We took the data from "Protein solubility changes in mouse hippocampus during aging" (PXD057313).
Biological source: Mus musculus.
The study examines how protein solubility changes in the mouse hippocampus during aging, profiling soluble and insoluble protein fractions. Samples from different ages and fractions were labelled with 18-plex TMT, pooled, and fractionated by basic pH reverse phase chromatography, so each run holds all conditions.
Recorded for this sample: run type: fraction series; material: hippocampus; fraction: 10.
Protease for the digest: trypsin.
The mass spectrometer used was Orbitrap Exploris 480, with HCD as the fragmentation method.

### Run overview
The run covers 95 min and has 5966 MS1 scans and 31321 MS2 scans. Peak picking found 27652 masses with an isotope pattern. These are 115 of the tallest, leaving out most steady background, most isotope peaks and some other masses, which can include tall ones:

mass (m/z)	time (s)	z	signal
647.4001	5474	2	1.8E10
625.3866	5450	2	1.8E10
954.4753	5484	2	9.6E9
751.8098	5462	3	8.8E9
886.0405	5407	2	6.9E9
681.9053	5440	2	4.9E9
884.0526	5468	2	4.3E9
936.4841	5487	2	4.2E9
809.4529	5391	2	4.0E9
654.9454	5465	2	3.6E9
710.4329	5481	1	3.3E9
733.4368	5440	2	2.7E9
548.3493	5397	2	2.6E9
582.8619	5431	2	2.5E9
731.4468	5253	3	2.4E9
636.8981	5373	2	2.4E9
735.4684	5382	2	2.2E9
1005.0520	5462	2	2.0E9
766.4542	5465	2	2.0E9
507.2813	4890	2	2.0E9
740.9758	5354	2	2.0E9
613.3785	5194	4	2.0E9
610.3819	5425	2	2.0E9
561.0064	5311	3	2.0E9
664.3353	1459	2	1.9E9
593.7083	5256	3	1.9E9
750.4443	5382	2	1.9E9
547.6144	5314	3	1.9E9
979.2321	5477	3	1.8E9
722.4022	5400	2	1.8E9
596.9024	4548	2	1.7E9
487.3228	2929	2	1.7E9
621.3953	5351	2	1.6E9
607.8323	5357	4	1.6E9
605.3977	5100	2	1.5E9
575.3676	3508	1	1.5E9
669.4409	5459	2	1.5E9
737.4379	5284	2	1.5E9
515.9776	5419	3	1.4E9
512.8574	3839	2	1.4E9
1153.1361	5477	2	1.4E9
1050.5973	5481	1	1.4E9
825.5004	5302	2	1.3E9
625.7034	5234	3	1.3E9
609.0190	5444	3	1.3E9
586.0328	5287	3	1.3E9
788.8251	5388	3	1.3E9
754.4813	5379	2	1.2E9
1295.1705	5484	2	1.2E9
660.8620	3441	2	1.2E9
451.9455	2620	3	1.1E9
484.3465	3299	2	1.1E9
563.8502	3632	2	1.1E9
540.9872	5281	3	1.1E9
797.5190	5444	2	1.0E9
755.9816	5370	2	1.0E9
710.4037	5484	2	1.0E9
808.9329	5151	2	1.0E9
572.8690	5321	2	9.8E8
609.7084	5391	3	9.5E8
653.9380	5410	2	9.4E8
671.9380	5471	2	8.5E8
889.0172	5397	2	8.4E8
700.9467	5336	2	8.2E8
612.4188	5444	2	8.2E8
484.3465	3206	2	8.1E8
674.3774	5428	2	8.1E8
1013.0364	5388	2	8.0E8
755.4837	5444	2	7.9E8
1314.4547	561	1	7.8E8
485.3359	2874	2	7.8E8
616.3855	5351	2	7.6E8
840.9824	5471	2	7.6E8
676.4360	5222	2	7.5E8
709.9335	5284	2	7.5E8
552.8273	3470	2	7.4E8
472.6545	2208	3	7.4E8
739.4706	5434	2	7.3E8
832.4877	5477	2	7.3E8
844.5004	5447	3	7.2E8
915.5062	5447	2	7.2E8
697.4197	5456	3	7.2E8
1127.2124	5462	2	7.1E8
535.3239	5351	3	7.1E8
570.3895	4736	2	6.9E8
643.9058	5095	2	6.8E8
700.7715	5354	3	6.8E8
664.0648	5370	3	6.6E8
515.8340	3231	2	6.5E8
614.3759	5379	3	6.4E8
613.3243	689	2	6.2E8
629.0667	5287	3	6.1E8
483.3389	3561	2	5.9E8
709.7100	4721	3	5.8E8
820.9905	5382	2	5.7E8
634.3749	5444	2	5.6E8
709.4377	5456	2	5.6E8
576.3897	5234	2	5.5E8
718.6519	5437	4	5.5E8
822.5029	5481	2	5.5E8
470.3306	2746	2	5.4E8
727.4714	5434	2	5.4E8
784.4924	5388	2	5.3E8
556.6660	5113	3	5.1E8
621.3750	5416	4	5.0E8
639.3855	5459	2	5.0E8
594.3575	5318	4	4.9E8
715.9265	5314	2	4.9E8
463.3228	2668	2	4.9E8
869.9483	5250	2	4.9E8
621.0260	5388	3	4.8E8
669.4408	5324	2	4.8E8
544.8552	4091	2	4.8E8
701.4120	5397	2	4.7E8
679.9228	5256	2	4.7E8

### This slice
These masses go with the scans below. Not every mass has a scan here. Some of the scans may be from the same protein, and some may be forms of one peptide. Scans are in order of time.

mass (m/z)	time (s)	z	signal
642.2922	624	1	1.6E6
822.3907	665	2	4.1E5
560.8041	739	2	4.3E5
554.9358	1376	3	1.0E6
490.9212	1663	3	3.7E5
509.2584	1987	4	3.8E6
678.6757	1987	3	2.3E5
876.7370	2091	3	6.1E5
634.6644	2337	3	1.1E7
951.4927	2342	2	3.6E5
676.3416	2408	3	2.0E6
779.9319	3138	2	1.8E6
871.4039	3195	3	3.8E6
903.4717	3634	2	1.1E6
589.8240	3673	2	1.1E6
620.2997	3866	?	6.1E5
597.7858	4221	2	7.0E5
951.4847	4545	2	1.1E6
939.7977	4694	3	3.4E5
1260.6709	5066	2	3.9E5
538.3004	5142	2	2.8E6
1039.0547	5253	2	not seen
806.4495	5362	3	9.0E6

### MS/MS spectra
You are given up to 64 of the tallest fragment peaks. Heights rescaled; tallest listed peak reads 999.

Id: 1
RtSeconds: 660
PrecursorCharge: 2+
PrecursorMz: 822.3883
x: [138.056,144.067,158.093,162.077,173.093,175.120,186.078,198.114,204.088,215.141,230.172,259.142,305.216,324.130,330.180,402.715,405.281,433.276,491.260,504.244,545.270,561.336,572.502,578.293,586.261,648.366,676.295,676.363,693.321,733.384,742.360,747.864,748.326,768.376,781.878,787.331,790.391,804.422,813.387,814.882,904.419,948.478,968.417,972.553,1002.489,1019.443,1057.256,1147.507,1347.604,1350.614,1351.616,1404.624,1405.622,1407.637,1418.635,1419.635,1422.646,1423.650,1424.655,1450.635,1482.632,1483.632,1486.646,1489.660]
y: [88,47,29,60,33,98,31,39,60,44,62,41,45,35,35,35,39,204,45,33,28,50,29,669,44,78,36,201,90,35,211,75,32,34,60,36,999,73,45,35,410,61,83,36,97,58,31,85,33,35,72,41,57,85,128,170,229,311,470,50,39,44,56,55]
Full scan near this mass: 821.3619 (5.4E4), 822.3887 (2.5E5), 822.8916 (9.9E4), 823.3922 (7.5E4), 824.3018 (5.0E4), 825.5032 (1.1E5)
Peptide: [+304.2071]-QQDGAM[+15.9949]DSSQTR
Confidence: 0.99
Marked peaks: 158.093 is y1-17, 175.120 is y1, 259.142 is y2-17, 305.216 is whole tag, 405.281 is a1, 433.276 is b1, 491.260 is y4, 561.336 is b2, 578.293 is y5, 648.366 is a3, 676.295 is y6-17, 676.363 is b3, 693.321 is y6, 733.384 is b4, 790.391 is prec-64(2+), 804.422 is b5, 813.387 is prec-18(2+), 904.419 is y9-64, 968.417 is y9, 1002.489 is b7-64, 1019.443 is y10-64, 1147.507 is y11-64

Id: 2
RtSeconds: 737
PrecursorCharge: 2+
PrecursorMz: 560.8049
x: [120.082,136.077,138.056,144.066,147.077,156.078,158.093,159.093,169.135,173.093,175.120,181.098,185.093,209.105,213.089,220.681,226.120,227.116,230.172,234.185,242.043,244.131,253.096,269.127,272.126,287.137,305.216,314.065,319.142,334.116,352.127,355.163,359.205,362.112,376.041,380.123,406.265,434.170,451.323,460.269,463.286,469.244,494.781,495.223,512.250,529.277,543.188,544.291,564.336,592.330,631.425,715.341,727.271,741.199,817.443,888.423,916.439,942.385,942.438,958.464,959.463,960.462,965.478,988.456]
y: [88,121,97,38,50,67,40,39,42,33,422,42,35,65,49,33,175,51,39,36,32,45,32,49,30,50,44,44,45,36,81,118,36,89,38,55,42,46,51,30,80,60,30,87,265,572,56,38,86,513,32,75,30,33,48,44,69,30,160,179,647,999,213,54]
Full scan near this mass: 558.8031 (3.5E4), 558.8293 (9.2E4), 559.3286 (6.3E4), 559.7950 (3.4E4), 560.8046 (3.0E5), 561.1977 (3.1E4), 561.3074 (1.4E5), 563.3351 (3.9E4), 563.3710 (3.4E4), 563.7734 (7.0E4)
Peptide: [+304.2071]-TGEPQER
Confidence: 0.90
Marked peaks: 158.093 is y1-17, 175.120 is y1, 287.137 is y2-17, 305.216 is whole tag, 355.163 is int EPQ, 406.265 is b1, 463.286 is b2, 512.250 is y4-17, 529.277 is y4, 564.336 is a3, 592.330 is b3, 715.341 is y6, 817.443 is b5

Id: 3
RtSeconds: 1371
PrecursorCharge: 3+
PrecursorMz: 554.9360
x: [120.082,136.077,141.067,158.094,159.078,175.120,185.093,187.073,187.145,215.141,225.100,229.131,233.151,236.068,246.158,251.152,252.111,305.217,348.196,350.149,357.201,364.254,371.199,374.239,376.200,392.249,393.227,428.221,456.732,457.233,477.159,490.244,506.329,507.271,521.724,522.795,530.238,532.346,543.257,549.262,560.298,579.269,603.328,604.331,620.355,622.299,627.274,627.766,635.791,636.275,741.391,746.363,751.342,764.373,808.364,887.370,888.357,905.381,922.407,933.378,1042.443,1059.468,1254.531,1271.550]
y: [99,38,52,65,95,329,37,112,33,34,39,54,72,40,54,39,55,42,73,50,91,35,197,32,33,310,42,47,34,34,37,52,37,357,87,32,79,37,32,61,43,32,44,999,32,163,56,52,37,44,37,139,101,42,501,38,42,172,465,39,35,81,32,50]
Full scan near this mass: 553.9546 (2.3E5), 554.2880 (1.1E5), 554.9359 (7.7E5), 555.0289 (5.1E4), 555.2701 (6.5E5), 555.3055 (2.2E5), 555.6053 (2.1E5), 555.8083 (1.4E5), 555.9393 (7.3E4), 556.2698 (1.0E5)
Peptide: [+304.2071]-SPDHNGEDNFAR
Confidence: 0.99
Marked peaks: 120.082 is Imm-F, 158.094 is y1-17, 159.078 is int GE-28, 175.120 is y1, 187.073 is int GE, 229.131 is y2-17, 246.158 is y2, 252.111 is int HN, 305.217 is whole tag, 350.149 is int PDH, 364.254 is a1, 371.199 is b4(2+), 376.200 is y3-17, 392.249 is b1, 393.227 is y3, 428.221 is b5(2+), 456.732 is b6(2+), 457.233 is b6(2+) iso1, 490.244 is y4-17, 507.271 is y4, 521.724 is y9-17(2+), 530.238 is y9(2+), 549.262 is prec-17(3+), 604.331 is b3, 622.299 is y5, 627.274 is b9-17(2+), 627.766 is y11-17(2+), 635.791 is b9(2+), 636.275 is y11(2+), 741.391 is b4, 751.342 is y6, 808.364 is y7, 905.381 is y8-17, 922.407 is y8, 1042.443 is y9-17, 1059.468 is y9, 1254.531 is y11-17, 1271.550 is y11

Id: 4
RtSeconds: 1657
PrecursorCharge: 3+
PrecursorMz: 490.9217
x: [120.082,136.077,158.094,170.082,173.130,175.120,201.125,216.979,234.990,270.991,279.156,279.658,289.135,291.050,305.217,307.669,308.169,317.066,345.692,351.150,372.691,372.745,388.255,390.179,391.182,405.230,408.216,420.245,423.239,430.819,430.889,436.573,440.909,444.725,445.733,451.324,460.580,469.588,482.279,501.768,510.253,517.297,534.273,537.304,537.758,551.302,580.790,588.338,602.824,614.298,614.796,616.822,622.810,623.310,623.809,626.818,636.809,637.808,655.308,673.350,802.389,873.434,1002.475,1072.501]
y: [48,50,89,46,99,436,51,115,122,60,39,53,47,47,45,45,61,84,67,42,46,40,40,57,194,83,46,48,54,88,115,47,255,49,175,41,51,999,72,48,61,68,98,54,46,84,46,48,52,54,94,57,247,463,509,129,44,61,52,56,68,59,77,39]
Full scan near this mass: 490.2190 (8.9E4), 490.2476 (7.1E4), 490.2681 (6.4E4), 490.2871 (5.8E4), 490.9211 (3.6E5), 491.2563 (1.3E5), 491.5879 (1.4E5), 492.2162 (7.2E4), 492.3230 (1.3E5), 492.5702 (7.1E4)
Peptide: [+304.2071]-M[+15.9949]EAEREVMR
Confidence: 0.99
Marked peaks: 158.094 is y1-17, 175.120 is y1, 289.135 is y2-17, 305.217 is whole tag, 345.692 is y5(2+), 405.230 is y3, 445.733 is y7(2+), 469.588 is prec-64(3+), 510.253 is y8(2+), 517.297 is b2-64, 534.273 is y4, 588.338 is b3-64, 673.350 is y5-17, 802.389 is y6-17, 873.434 is y7-17, 1002.475 is y8-17

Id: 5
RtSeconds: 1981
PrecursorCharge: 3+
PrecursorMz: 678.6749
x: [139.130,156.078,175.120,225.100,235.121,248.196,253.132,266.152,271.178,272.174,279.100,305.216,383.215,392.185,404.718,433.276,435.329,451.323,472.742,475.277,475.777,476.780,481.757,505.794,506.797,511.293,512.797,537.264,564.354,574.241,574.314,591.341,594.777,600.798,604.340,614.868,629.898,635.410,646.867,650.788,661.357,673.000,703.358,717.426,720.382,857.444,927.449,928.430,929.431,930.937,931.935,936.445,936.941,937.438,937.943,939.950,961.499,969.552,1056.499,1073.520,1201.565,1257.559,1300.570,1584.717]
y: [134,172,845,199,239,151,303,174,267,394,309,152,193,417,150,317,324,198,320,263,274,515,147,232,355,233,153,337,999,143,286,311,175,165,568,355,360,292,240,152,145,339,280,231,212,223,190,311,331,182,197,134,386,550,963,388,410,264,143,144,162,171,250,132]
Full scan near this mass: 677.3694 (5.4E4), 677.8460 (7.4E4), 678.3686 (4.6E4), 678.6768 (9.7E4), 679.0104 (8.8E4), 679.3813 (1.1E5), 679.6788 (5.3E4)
Peptide: [+304.2071]-QNGIEDESHEYRPR
Confidence: 0.99
Marked peaks: 175.120 is y1, 272.174 is y2, 305.216 is whole tag, 433.276 is b1, 472.742 is y7(2+), 537.264 is y8(2+), 574.314 is y4-17, 591.341 is y4, 594.777 is y9(2+), 604.340 is b3, 650.788 is y10-17(2+), 673.000 is prec-17(3+), 703.358 is y5-17, 717.426 is b4, 720.382 is y5, 857.444 is y6, 927.449 is y7-17, 961.499 is b6, 1056.499 is y8-17, 1073.520 is y8, 1300.570 is y10-17, 1584.717 is y13-17

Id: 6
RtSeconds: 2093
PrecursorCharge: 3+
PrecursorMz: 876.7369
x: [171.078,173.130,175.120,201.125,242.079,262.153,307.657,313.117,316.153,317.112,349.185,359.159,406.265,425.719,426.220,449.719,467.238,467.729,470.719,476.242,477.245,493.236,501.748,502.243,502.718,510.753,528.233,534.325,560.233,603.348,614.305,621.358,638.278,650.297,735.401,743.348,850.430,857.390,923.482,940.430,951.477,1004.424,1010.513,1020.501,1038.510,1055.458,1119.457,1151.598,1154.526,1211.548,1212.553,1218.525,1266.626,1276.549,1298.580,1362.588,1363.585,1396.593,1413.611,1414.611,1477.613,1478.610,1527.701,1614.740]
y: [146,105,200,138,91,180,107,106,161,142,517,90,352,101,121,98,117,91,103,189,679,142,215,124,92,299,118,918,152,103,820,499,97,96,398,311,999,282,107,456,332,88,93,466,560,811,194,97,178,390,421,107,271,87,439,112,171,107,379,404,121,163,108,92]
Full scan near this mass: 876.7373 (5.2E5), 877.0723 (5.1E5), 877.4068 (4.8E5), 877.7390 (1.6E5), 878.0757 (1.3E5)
Peptide: [+304.2071]-TQSNDTSLDSGVDM[+15.9949]NEHQSSR
Confidence: 0.99
Marked peaks: 173.130 is int SL-28, 175.120 is y1, 201.125 is int SL, 262.153 is y2, 307.657 is y5(2+), 316.153 is int SLD, 317.112 is int SND, 349.185 is y3, 359.159 is int DSGV, 406.265 is b1, 470.719 is y8-64(2+), 477.245 is y4, 502.718 is y8(2+), 528.233 is y9-64(2+), 534.325 is b2, 560.233 is y9(2+), 603.348 is b3-18, 614.305 is y5, 621.358 is b3, 638.278 is y11(2+), 735.401 is b4, 743.348 is y6, 850.430 is b5, 857.390 is y7, 923.482 is a6, 940.430 is y8-64, 951.477 is b6, 1004.424 is y8, 1010.513 is a7, 1020.501 is b7-18, 1038.510 is b7, 1055.458 is y9-64, 1119.457 is y9, 1151.598 is b8, 1154.526 is y10-64, 1211.548 is y11-64, 1212.553 is y11-64 iso1, 1218.525 is y10, 1266.626 is b9, 1298.580 is y12-64, 1362.588 is y12, 1363.585 is y12 iso1, 1413.611 is y13-64, 1414.611 is y13-64 iso1, 1477.613 is y13, 1478.610 is y13 iso1

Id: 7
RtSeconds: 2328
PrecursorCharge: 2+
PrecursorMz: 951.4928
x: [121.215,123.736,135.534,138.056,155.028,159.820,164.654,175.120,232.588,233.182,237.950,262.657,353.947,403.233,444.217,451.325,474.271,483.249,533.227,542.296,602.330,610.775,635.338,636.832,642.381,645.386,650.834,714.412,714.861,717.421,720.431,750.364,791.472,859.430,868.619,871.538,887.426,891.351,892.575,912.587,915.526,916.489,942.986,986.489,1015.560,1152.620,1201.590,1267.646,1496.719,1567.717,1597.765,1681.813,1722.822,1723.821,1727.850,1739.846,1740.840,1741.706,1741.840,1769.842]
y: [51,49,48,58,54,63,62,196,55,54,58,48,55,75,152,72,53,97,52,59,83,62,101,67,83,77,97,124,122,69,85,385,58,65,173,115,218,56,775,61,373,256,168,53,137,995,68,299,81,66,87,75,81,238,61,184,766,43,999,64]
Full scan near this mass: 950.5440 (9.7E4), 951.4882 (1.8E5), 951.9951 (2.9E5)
Peptide: [+304.2071]-TNDDHVSQVQAVER
Confidence: 0.99
Marked peaks: 175.120 is y1, 403.233 is y3, 474.271 is y4, 602.330 is y5, 635.338 is b3, 650.834 is b9(2+), 714.861 is b10(2+), 750.364 is b4, 859.430 is a5, 887.426 is b5, 916.489 is y8, 942.986 is prec-17(2+), 986.489 is b6, 1015.560 is y9, 1152.620 is y10, 1201.590 is b8, 1267.646 is y11, 1496.719 is y13, 1727.850 is b13

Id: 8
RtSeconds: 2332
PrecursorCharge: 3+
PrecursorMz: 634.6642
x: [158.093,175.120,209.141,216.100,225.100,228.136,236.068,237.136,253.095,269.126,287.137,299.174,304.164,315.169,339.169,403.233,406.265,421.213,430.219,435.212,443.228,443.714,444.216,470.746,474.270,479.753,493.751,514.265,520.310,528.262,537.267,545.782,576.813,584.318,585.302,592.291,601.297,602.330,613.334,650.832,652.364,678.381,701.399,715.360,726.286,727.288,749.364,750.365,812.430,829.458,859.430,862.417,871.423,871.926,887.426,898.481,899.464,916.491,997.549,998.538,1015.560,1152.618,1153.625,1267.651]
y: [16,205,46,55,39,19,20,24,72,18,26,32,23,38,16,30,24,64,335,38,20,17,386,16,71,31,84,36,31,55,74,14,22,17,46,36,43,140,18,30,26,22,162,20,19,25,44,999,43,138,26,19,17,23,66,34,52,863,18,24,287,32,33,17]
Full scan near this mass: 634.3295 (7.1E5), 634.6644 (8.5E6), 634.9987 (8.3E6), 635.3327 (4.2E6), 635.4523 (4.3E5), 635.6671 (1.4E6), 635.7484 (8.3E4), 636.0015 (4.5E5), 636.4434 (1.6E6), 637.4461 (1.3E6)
The same neutral mass as scan 7, at another charge and at about the same time. Recurring here: scan 7's y1, y3, y4, y5, y8, y9, y10 and y11.
Peptide: [+304.2071]-TNDDHVSQVQAVER
Confidence: 0.99
Marked peaks: 158.093 is y1-17, 175.120 is y1, 209.141 is int HV-28, 216.100 is int SQ, 225.100 is int DH-28, 228.136 is int QV, 237.136 is int HV, 253.095 is int DH, 287.137 is y2-17, 299.174 is int VQA, 304.164 is y2, 315.169 is int VSQ, 403.233 is y3, 406.265 is b1, 435.212 is b5-18(2+), 443.228 is int SQVQ, 444.216 is b5(2+), 474.270 is y4, 493.751 is b6(2+), 520.310 is b2, 528.262 is b7-18(2+), 537.267 is b7(2+), 576.813 is y10(2+), 584.318 is y5-18, 585.302 is y5-17, 592.291 is b8-18(2+), 601.297 is b8(2+), 602.330 is y5, 650.832 is b9(2+), 701.399 is y6, 750.365 is b4, 812.430 is y7-17, 829.458 is y7, 859.430 is a5, 887.426 is b5, 898.481 is y8-18, 899.464 is y8-17, 916.491 is y8, 997.549 is y9-18, 998.538 is y9-17, 1015.560 is y9, 1152.618 is y10, 1153.625 is y10 iso1, 1267.651 is y11

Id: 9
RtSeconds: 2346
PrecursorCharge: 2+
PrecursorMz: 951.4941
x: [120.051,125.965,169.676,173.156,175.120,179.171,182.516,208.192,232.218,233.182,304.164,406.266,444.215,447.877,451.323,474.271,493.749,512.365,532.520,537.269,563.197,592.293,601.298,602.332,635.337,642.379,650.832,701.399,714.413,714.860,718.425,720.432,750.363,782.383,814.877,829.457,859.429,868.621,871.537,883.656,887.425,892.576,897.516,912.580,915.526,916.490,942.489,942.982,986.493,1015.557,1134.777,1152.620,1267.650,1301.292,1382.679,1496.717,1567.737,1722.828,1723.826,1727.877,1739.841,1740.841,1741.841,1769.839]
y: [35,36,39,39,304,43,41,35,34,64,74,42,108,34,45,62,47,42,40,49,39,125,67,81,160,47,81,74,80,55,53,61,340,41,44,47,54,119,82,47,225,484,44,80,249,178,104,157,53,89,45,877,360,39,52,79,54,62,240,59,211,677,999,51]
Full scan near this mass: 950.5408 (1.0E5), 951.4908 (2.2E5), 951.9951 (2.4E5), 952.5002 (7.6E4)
The same precursor as scan 7 and at about the same time. Recurring here: that scan's y1, y4, y5, y8, y9, y10, y11 and y13.
Peptide: [+304.2071]-TNDDHVSQVQAVER
Confidence: 0.99
Marked peaks: 175.120 is y1, 304.164 is y2, 406.266 is b1, 474.271 is y4, 537.269 is b7(2+), 592.293 is b8-18(2+), 601.298 is b8(2+), 602.332 is y5, 635.337 is b3, 650.832 is b9(2+), 701.399 is y6, 714.860 is b10(2+), 750.363 is b4, 829.457 is y7, 859.429 is a5, 887.425 is b5, 916.490 is y8, 942.489 is prec-18(2+), 942.982 is prec-17(2+), 986.493 is b6, 1015.557 is y9, 1152.620 is y10, 1267.650 is y11, 1382.679 is y12, 1496.717 is y13, 1727.877 is b13

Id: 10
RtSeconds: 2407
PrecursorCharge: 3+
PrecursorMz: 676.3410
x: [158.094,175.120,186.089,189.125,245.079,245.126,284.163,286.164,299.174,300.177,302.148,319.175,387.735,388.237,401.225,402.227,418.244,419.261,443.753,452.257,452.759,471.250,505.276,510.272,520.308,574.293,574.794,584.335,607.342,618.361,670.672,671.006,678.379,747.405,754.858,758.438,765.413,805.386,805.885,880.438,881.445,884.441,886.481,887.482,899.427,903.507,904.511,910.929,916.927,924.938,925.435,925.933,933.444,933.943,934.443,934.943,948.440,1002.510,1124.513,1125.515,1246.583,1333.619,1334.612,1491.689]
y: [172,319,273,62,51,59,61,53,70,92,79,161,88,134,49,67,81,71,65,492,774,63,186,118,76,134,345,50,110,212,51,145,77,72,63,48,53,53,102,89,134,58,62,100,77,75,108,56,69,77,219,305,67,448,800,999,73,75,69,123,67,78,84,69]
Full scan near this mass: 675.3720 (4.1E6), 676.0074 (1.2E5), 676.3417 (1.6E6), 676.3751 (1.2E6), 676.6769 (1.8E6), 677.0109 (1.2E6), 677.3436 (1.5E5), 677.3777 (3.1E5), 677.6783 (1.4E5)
Peptide: [+304.2071]-NTSASDEDERLSVGSR
Confidence: 0.99
Marked peaks: 158.094 is y1-17, 175.120 is y1, 245.126 is y2-17, 302.148 is y3-17, 319.175 is y3, 387.735 is y7(2+), 418.244 is y4, 419.261 is b1, 452.257 is y8(2+), 505.276 is y5, 520.308 is b2, 574.293 is y10(2+), 607.342 is b3, 618.361 is y6, 670.672 is prec-17(3+), 678.379 is b4, 747.405 is b5-18, 765.413 is b5, 805.386 is b12(2+), 805.885 is b12(2+) iso1, 880.438 is b6, 886.481 is y8-17, 903.507 is y8, 1124.513 is b8

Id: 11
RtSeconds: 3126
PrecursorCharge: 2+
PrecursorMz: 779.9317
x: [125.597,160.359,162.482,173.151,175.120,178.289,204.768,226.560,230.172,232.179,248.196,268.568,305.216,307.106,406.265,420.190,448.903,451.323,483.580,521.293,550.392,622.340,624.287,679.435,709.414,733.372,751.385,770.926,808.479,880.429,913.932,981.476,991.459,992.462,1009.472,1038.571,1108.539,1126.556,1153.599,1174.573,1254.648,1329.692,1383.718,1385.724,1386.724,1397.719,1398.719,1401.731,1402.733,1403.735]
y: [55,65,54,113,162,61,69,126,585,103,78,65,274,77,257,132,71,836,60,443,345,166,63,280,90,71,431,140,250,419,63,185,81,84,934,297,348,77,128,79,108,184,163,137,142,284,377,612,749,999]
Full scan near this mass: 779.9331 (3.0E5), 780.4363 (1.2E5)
Peptide: [+304.2071]-TDTEEEVK[+304.2071]
Confidence: 0.99
Marked peaks: 305.216 is whole tag, 406.265 is b1, 451.323 is y1, 521.293 is b2, 550.392 is y2, 622.340 is b3, 679.435 is y3, 733.372 is b4-18, 751.385 is b4, 770.926 is prec-18(2+), 808.479 is y4, 880.429 is b5, 981.476 is a6, 991.459 is b6-18, 992.462 is b6-18 iso1, 1009.472 is b6, 1038.571 is y6, 1108.539 is b7, 1153.599 is y7

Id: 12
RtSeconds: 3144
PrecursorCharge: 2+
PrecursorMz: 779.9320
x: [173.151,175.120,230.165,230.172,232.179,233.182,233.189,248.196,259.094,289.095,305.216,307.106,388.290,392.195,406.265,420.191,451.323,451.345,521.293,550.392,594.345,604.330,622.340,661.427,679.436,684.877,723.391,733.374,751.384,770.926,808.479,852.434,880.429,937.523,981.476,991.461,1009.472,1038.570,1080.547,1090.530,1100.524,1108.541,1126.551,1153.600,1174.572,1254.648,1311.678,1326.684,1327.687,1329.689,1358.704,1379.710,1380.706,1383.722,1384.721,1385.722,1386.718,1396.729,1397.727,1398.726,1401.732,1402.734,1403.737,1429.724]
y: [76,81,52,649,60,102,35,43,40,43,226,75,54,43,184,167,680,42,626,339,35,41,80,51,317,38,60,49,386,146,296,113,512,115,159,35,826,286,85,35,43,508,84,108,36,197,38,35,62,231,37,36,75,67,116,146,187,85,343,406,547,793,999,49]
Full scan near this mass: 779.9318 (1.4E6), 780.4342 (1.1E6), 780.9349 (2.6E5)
The same precursor as scan 11 and at about the same time. Recurring here: that scan's b6, b7, y1, y2, y3, y4, y6 and y7.
Peptide: [+304.2071]-TDTEEEVK[+304.2071]
Confidence: 0.99
Marked peaks: 259.094 is int EE, 305.216 is whole tag, 406.265 is b1, 451.323 is y1, 521.293 is b2, 550.392 is y2, 594.345 is a3, 604.330 is b3-18, 622.340 is b3, 661.427 is y3-18, 679.436 is y3, 723.391 is a4, 733.374 is b4-18, 751.384 is b4, 770.926 is prec-18(2+), 808.479 is y4, 852.434 is a5, 880.429 is b5, 937.523 is y5, 981.476 is a6, 991.461 is b6-18, 1009.472 is b6, 1038.570 is y6, 1080.547 is a7, 1090.530 is b7-18, 1108.541 is b7, 1153.600 is y7

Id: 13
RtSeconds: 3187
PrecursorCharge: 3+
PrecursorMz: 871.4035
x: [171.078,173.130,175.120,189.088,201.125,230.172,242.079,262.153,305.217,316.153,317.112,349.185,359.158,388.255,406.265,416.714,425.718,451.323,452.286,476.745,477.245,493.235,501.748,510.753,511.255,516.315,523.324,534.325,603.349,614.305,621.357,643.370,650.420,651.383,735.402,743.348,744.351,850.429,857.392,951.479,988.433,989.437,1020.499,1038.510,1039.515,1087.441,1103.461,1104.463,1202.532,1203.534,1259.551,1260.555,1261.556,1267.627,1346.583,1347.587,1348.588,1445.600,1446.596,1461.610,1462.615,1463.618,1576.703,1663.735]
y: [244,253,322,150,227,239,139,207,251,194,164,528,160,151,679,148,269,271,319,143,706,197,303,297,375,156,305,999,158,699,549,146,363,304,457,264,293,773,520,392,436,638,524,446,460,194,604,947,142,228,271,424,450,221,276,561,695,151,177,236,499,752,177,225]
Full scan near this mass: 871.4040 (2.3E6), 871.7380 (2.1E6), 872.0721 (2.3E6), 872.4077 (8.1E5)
Compared with scan 6, this peptide measures about 16.00 Da lighter. Shared peaks include that scan's b7, y1, y2, y3, y4, y5, y6 and y7. Shifted by that mass: scan 6's y8 to 988.433, y9 to 1103.461, y10 to 1202.532, y12 to 1346.583, y13 to 1461.610.
Peptide: [+304.2071]-TQSNDTSLDSGVDMNEHQSSR
Confidence: 0.99
Marked peaks: 171.078 is int TS-18, 173.130 is int SL-28, 175.120 is y1, 189.088 is int TS, 201.125 is int SL, 262.153 is y2, 305.217 is whole tag, 316.153 is int SLD, 317.112 is int SND, 349.185 is y3, 359.158 is int DSGV, 406.265 is b1, 477.245 is y4, 516.315 is b2-18, 534.325 is b2, 603.349 is b3-18, 614.305 is y5, 621.357 is b3, 735.402 is b4, 743.348 is y6, 850.429 is b5, 857.392 is y7, 951.479 is b6, 988.433 is y8, 1020.499 is b7-18, 1038.510 is b7, 1039.515 is b7 iso1, 1103.461 is y9, 1202.532 is y10, 1259.551 is y11, 1346.583 is y12, 1461.610 is y13

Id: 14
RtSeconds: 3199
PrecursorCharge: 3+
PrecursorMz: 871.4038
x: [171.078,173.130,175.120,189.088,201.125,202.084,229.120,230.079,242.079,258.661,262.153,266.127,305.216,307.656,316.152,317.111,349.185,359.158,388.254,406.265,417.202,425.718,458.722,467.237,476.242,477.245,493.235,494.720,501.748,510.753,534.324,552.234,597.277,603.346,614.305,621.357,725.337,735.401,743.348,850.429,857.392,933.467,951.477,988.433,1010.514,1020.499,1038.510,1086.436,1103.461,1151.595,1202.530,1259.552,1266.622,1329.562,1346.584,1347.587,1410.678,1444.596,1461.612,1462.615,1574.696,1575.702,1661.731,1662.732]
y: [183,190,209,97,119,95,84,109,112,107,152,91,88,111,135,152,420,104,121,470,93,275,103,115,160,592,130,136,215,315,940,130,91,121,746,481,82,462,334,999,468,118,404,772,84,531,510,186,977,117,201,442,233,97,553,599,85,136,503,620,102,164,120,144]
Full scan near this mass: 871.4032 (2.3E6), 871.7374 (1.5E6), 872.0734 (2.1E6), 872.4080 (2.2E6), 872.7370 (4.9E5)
Same precursor as scan 13 and at about the same time. Shared peaks include scan 13's y6, y7, y8, y9, y10, y11, y12 and y13.
Peptide: [+304.2071]-TQSNDTSLDSGVDMNEHQSSR
Confidence: 0.99
Marked peaks: 171.078 is int TS-18, 173.130 is int SL-28, 175.120 is y1, 189.088 is int TS, 201.125 is int SL, 202.084 is int SN, 229.120 is int LD, 230.079 is int ND, 262.153 is y2, 266.127 is int HQ, 305.216 is whole tag, 307.656 is y5(2+), 316.152 is int SLD, 317.111 is int SND, 349.185 is y3, 359.158 is int DSGV, 406.265 is b1, 417.202 is int DTSL, 477.245 is y4, 494.720 is y8(2+), 534.324 is b2, 552.234 is y9(2+), 597.277 is y5-17, 603.346 is b3-18, 614.305 is y5, 621.357 is b3, 725.337 is y6-18, 735.401 is b4, 743.348 is y6, 850.429 is b5, 857.392 is y7, 933.467 is b6-18, 951.477 is b6, 988.433 is y8, 1010.514 is a7, 1020.499 is b7-18, 1038.510 is b7, 1086.436 is y9-17, 1103.461 is y9, 1151.595 is b8, 1202.530 is y10, 1259.552 is y11, 1266.622 is b9, 1329.562 is y12-17, 1346.584 is y12, 1347.587 is y12 iso1, 1410.678 is b11, 1444.596 is y13-17, 1461.612 is y13, 1462.615 is y13 iso1, 1574.696 is y14, 1575.702 is y14 iso1, 1661.731 is y15, 1662.732 is y15 iso1

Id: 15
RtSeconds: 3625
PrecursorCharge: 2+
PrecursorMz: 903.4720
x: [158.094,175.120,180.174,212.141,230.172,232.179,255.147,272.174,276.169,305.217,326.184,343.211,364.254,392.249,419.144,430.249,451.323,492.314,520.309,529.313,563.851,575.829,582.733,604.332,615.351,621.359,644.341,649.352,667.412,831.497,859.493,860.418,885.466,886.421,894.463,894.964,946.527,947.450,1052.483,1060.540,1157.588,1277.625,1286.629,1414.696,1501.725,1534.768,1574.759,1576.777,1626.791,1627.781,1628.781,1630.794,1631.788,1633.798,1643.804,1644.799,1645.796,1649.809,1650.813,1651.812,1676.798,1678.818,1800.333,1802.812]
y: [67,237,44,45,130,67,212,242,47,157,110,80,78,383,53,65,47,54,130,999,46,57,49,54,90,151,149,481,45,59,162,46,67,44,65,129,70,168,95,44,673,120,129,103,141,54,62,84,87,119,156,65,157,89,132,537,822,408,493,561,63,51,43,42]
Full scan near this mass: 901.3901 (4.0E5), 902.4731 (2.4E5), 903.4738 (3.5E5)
Peptide: [+304.2071]-SQEPISSEDSVAPR
Confidence: 0.99
Marked peaks: 158.094 is y1-17, 175.120 is y1, 255.147 is y2-17, 272.174 is y2, 305.217 is whole tag, 326.184 is y3-17, 343.211 is y3, 364.254 is a1, 392.249 is b1, 419.144 is int SSED, 492.314 is a2, 520.309 is b2, 529.313 is y5, 621.359 is a3, 644.341 is y6, 649.352 is b3, 831.497 is a5, 859.493 is b5, 860.418 is y8, 894.463 is prec-18(2+), 894.964 is prec-17(2+), 946.527 is b6, 947.450 is y9, 1060.540 is y10, 1157.588 is y11, 1277.625 is b9, 1286.629 is y12, 1414.696 is y13, 1534.768 is b12

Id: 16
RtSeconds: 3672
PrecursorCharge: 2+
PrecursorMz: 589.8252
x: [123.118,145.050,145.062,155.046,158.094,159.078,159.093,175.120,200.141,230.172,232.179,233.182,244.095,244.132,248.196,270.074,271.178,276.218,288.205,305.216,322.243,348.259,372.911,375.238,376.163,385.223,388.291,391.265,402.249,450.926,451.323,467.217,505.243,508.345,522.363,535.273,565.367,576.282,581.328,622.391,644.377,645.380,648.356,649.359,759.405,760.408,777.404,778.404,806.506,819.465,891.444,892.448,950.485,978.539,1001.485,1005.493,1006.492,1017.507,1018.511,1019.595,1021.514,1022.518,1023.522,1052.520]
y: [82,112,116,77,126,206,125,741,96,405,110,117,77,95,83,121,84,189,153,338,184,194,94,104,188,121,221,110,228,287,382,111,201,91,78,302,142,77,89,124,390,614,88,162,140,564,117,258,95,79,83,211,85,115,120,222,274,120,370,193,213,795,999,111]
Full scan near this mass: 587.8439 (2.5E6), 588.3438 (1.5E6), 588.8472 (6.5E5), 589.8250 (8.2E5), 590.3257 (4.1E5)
Peptide: [+304.2071]-DDLENIR
Confidence: 0.98
Marked peaks: 158.094 is y1-17, 175.120 is y1, 271.178 is y2-17, 288.205 is y2, 305.216 is whole tag, 385.223 is y3-17, 402.249 is y3, 535.273 is b2, 644.377 is y5, 648.356 is b3, 759.405 is y6, 777.404 is b4, 891.444 is b5

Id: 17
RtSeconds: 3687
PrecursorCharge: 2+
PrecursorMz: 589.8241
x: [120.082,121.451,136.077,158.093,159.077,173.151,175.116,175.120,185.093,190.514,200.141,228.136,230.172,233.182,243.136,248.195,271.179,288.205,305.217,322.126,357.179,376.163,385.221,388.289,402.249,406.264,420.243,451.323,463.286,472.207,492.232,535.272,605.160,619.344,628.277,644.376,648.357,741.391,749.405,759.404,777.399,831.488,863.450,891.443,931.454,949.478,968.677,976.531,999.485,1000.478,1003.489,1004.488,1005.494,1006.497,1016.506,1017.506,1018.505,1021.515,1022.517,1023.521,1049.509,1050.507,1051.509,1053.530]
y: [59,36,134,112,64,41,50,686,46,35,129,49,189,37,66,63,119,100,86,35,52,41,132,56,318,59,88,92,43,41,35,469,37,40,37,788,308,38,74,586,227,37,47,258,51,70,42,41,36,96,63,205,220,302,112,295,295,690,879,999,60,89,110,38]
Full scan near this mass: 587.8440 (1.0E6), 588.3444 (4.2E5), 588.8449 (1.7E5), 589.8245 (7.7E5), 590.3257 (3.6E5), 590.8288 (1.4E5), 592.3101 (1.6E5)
The same precursor as scan 16 and at about the same time. Recurring here: scan 16's b3, b4, b5, y1, y2, y3, y5 and y6.
Peptide: [+304.2071]-DDLENIR
Confidence: 0.98
Marked peaks: 158.093 is y1-17, 175.120 is y1, 271.179 is y2-17, 288.205 is y2, 305.217 is whole tag, 357.179 is int LEN, 385.221 is y3-17, 402.249 is y3, 420.243 is b1, 472.207 is int DLEN, 535.272 is b2, 644.376 is y5, 648.357 is b3, 741.391 is y6-18, 749.405 is a4, 759.404 is y6, 777.399 is b4, 863.450 is a5, 891.443 is b5

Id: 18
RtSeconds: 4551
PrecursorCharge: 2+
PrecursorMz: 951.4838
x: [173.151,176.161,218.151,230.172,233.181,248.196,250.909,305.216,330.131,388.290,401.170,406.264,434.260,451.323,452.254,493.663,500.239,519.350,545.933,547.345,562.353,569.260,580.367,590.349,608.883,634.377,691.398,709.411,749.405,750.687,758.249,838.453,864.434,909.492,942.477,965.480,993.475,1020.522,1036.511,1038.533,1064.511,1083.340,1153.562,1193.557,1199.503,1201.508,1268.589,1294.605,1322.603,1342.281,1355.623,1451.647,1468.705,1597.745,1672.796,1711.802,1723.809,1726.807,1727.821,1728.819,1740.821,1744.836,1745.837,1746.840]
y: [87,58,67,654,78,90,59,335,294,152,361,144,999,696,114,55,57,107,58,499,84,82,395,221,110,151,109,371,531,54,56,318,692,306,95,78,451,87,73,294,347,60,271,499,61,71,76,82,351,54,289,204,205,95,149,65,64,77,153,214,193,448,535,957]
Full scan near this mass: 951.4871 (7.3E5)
Peptide: [+304.2071]-EISDDEAEEEK[+304.2071]
Confidence: 0.99
Marked peaks: 305.216 is whole tag, 330.131 is int EAE, 406.264 is a1, 434.260 is b1, 451.323 is y1, 519.350 is a2, 547.345 is b2, 562.353 is y2-18, 580.367 is y2, 634.377 is b3, 691.398 is y3-18, 709.411 is y3, 749.405 is b4, 838.453 is y4, 864.434 is b5, 909.492 is y5, 942.477 is prec-18(2+), 965.480 is a6, 993.475 is b6, 1020.522 is y6-18, 1038.533 is y6, 1064.511 is b7, 1153.562 is y7, 1193.557 is b8, 1268.589 is y8, 1294.605 is a9, 1322.603 is b9, 1355.623 is y9, 1451.647 is b10, 1468.705 is y10

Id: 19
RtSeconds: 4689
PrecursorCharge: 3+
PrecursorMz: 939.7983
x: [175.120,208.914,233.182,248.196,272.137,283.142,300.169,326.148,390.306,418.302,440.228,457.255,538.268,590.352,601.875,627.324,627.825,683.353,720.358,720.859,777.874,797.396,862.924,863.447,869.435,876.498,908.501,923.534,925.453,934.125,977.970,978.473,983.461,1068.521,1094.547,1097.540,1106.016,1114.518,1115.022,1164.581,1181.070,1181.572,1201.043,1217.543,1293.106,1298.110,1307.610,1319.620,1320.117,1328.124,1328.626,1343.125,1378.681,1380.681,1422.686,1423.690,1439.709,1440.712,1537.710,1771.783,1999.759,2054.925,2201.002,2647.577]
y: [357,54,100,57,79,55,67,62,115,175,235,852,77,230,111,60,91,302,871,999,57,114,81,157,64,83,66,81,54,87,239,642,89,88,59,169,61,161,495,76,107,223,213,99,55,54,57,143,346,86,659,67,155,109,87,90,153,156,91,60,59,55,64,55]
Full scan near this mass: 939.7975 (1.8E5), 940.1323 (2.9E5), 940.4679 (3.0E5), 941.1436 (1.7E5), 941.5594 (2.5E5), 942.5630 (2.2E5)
Peptide: [+304.2071]-LGDASDTEAVDGERGTAANPEPANR
Confidence: 0.99
Marked peaks: 175.120 is y1, 272.137 is y2-17, 283.142 is int ANP, 390.306 is a1, 418.302 is b1, 440.228 is y4-17, 457.255 is y4, 590.352 is b3, 627.324 is y12(2+), 627.825 is y12(2+) iso1, 683.353 is y6, 720.358 is y14(2+), 720.859 is y14(2+) iso1, 777.874 is y15(2+), 797.396 is y7, 862.924 is y17(2+), 863.447 is b6, 934.125 is prec-17(3+), 977.970 is y19(2+), 1097.540 is y11, 1106.016 is y22-17(2+), 1114.518 is y22(2+), 1164.581 is b9, 1181.070 is b21(2+), 1181.572 is b21(2+) iso1, 1378.681 is b11, 1422.686 is y14-17, 1423.690 is y14-17 iso1, 1439.709 is y14, 1440.712 is y14 iso1, 1537.710 is y15-17

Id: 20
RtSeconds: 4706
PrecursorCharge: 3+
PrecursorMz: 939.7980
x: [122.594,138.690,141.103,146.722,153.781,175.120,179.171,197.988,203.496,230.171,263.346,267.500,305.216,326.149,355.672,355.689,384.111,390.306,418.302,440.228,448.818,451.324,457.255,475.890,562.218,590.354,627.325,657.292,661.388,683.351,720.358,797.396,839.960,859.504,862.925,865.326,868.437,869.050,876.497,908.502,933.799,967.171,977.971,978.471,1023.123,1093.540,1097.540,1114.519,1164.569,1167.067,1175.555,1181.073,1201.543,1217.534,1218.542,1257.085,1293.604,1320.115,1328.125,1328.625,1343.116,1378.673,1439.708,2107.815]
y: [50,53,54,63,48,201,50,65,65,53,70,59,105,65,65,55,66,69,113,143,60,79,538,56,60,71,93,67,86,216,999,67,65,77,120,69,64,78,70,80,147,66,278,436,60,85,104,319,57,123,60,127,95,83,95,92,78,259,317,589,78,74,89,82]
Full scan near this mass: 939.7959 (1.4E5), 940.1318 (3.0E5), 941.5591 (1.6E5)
Same precursor as scan 19 and at about the same time. Recurring here: that scan's y7, y11, y12(2+), y14, y14(2+), y17(2+), y19(2+) and y22(2+).
Peptide: [+304.2071]-LGDASDTEAVDGERGTAANPEPANR
Confidence: 0.99
Marked peaks: 175.120 is y1, 305.216 is whole tag, 390.306 is a1, 418.302 is b1, 440.228 is y4-17, 457.255 is y4, 590.354 is b3, 627.325 is y12(2+), 661.388 is b4, 683.351 is y6, 720.358 is y14(2+), 797.396 is y7, 862.925 is y17(2+), 868.437 is y8, 933.799 is prec-18(3+), 977.971 is y19(2+), 978.471 is y19(2+) iso1, 1093.540 is b8, 1097.540 is y11, 1114.519 is y22(2+), 1164.569 is b9, 1181.073 is b21(2+), 1378.673 is b11, 1439.708 is y14

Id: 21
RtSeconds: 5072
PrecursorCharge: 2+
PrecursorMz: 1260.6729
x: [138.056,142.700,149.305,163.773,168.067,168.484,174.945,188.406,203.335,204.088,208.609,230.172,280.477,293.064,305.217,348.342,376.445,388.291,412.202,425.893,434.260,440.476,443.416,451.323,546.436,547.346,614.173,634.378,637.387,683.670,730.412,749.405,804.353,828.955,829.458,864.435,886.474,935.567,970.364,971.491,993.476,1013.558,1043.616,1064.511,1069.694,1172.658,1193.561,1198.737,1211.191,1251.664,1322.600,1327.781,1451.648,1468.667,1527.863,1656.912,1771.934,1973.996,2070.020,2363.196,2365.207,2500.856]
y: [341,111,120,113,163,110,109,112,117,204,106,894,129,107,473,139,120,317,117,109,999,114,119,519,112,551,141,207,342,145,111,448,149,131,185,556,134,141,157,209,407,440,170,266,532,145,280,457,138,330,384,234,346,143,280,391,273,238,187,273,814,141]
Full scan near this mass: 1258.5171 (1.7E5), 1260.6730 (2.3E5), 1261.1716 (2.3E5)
Relative to scan 18, this peptide measures about 618.38 Da heavier. Recurring here: scan 18's b4, b5, b6, b7, b8, b9, b10 and y1. Shifted by that mass: scan 18's y2 to 1198.737 (y5 here), y3 to 1327.781 (y6 here), y5 to 1527.863 (y8 here), y6 to 1656.912 (y9 here), y7 to 1771.934 (y10 here).
Peptide: [+304.2071]-EISDDEAEEEK[+304.2071]GEK[+304.2071]
Confidence: 0.99
Marked peaks: 305.217 is whole tag, 434.260 is b1, 451.323 is y1, 547.346 is b2, 634.378 is b3, 637.387 is y3, 749.405 is b4, 828.955 is y9(2+), 829.458 is y9(2+) iso1, 864.435 is b5, 886.474 is y10(2+), 993.476 is b6, 1064.511 is b7, 1069.694 is y4, 1193.561 is b8, 1198.737 is y5, 1251.664 is prec-18(2+), 1322.600 is b9, 1327.781 is y6, 1451.648 is b10, 1527.863 is y8, 1656.912 is y9, 1771.934 is y10, 1973.996 is y12, 2070.020 is b13

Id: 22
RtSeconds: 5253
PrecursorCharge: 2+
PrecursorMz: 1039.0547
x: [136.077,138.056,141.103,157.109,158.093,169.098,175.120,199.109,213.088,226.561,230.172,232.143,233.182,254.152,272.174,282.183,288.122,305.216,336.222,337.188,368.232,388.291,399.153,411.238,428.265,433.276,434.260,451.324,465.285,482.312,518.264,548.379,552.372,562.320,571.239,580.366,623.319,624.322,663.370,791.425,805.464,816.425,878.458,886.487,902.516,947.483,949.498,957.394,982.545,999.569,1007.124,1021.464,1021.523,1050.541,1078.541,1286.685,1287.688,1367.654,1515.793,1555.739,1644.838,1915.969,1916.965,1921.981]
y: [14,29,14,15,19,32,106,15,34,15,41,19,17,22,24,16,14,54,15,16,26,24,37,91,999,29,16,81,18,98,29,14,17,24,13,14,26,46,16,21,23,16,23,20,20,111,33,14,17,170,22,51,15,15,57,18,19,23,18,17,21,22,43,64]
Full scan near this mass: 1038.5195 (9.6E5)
Peptide: [+304.2071]-QETQSAEPPPPEPPRI
Confidence: 0.99
Marked peaks: 288.122 is int SAE, 305.216 is whole tag, 368.232 is y3-17, 433.276 is b1, 465.285 is y4-17, 482.312 is y4, 518.264 is int PPPPE, 562.320 is b2, 663.370 is b3, 791.425 is b4, 805.464 is y7, 878.458 is b5, 902.516 is y8, 949.498 is b6, 982.545 is y9-17, 999.569 is y9, 1050.541 is a7, 1078.541 is b7, 1286.685 is y12, 1287.688 is y12 iso1, 1515.793 is y14, 1644.838 is y15

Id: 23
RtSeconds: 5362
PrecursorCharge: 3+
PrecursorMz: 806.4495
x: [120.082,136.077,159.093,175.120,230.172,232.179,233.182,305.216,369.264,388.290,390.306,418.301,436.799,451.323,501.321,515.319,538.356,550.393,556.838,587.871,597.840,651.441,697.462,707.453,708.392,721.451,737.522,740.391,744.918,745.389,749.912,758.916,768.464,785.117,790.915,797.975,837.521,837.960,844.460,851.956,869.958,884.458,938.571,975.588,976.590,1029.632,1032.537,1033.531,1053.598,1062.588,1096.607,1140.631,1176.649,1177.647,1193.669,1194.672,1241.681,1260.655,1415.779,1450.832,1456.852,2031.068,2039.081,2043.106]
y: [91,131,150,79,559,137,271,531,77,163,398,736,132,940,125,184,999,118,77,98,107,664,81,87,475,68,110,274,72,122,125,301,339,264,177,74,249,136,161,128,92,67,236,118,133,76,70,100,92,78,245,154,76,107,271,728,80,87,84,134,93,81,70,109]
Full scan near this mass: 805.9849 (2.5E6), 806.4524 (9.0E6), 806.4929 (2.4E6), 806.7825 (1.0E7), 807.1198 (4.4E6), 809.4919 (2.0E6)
Peptide: [+304.2071]-K[+304.2071]YEM[+15.9949]TSDTWLSK[+304.2071]
Confidence: 0.99
Marked peaks: 136.077 is Imm-Y, 159.093 is Imm-W, 305.216 is whole tag, 369.264 is b1(2+), 451.323 is y1, 515.319 is b3(2+), 538.356 is y2, 651.441 is y3, 737.522 is b1, 740.391 is b7(2+), 785.117 is prec-64(3+), 790.915 is b8(2+), 837.521 is y4, 938.571 is y5, 1029.632 is b3, 1053.598 is y6, 1140.631 is y7, 1241.681 is y8, 1415.779 is b7-64

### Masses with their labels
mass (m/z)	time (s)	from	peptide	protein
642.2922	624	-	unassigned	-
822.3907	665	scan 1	[+304.2071]-QQDGAM[+15.9949]DSSQTR	Atp2b3
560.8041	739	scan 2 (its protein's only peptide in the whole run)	[+304.2071]-TGEPQER	Elfn1 (rests on one peptide)
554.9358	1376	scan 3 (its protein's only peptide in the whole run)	[+304.2071]-SPDHNGEDNFAR	Ptpn12 (rests on one peptide)
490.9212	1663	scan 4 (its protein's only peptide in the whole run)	[+304.2071]-M[+15.9949]EAEREVMR	Cplx1 (rests on one peptide)
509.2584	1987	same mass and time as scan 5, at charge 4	[+304.2071]-QNGIEDESHEYRPR	Fry
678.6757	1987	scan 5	[+304.2071]-QNGIEDESHEYRPR	Fry
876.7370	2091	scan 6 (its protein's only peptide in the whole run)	[+304.2071]-TQSNDTSLDSGVDM[+15.9949]NEHQSSR	Fam171b (rests on one peptide)
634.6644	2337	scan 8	[+304.2071]-TNDDHVSQVQAVER	Iqsec2
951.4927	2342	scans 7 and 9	[+304.2071]-TNDDHVSQVQAVER	Iqsec2
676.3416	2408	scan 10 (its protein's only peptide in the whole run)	[+304.2071]-NTSASDEDERLSVGSR	Lrrfip1 (or a close relative) (rests on one peptide)
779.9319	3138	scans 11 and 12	[+304.2071]-TDTEEEVK[+304.2071]	Rabep1
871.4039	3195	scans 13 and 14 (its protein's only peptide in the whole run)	[+304.2071]-TQSNDTSLDSGVDMNEHQSSR	Fam171b (rests on one peptide)
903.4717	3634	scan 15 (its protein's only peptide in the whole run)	[+304.2071]-SQEPISSEDSVAPR	Szt2 (rests on one peptide)
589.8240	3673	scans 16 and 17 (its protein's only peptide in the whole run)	[+304.2071]-DDLENIR	Itgb5 (rests on one peptide)
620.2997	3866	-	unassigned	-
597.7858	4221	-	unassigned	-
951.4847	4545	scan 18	[+304.2071]-EISDDEAEEEK[+304.2071]	Hsp90ab1
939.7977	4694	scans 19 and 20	[+304.2071]-LGDASDTEAVDGERGTAANPEPANR	Cep170b
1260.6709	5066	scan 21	[+304.2071]-EISDDEAEEEK[+304.2071]GEK[+304.2071]	Hsp90ab1
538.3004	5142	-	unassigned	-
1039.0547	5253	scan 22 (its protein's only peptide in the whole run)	[+304.2071]-QETQSAEPPPPEPPRI	Cd99l2 (rests on one peptide)
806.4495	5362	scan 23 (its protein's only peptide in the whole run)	[+304.2071]-K[+304.2071]YEM[+15.9949]TSDTWLSK[+304.2071]	Dpp10 (rests on one peptide)

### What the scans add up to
- Scans 18 and 21: 2 peptides of Heat shock protein HSP 90-beta (Hsp90ab1, P11499). These scans cover residues 224-237 of its 724 residues.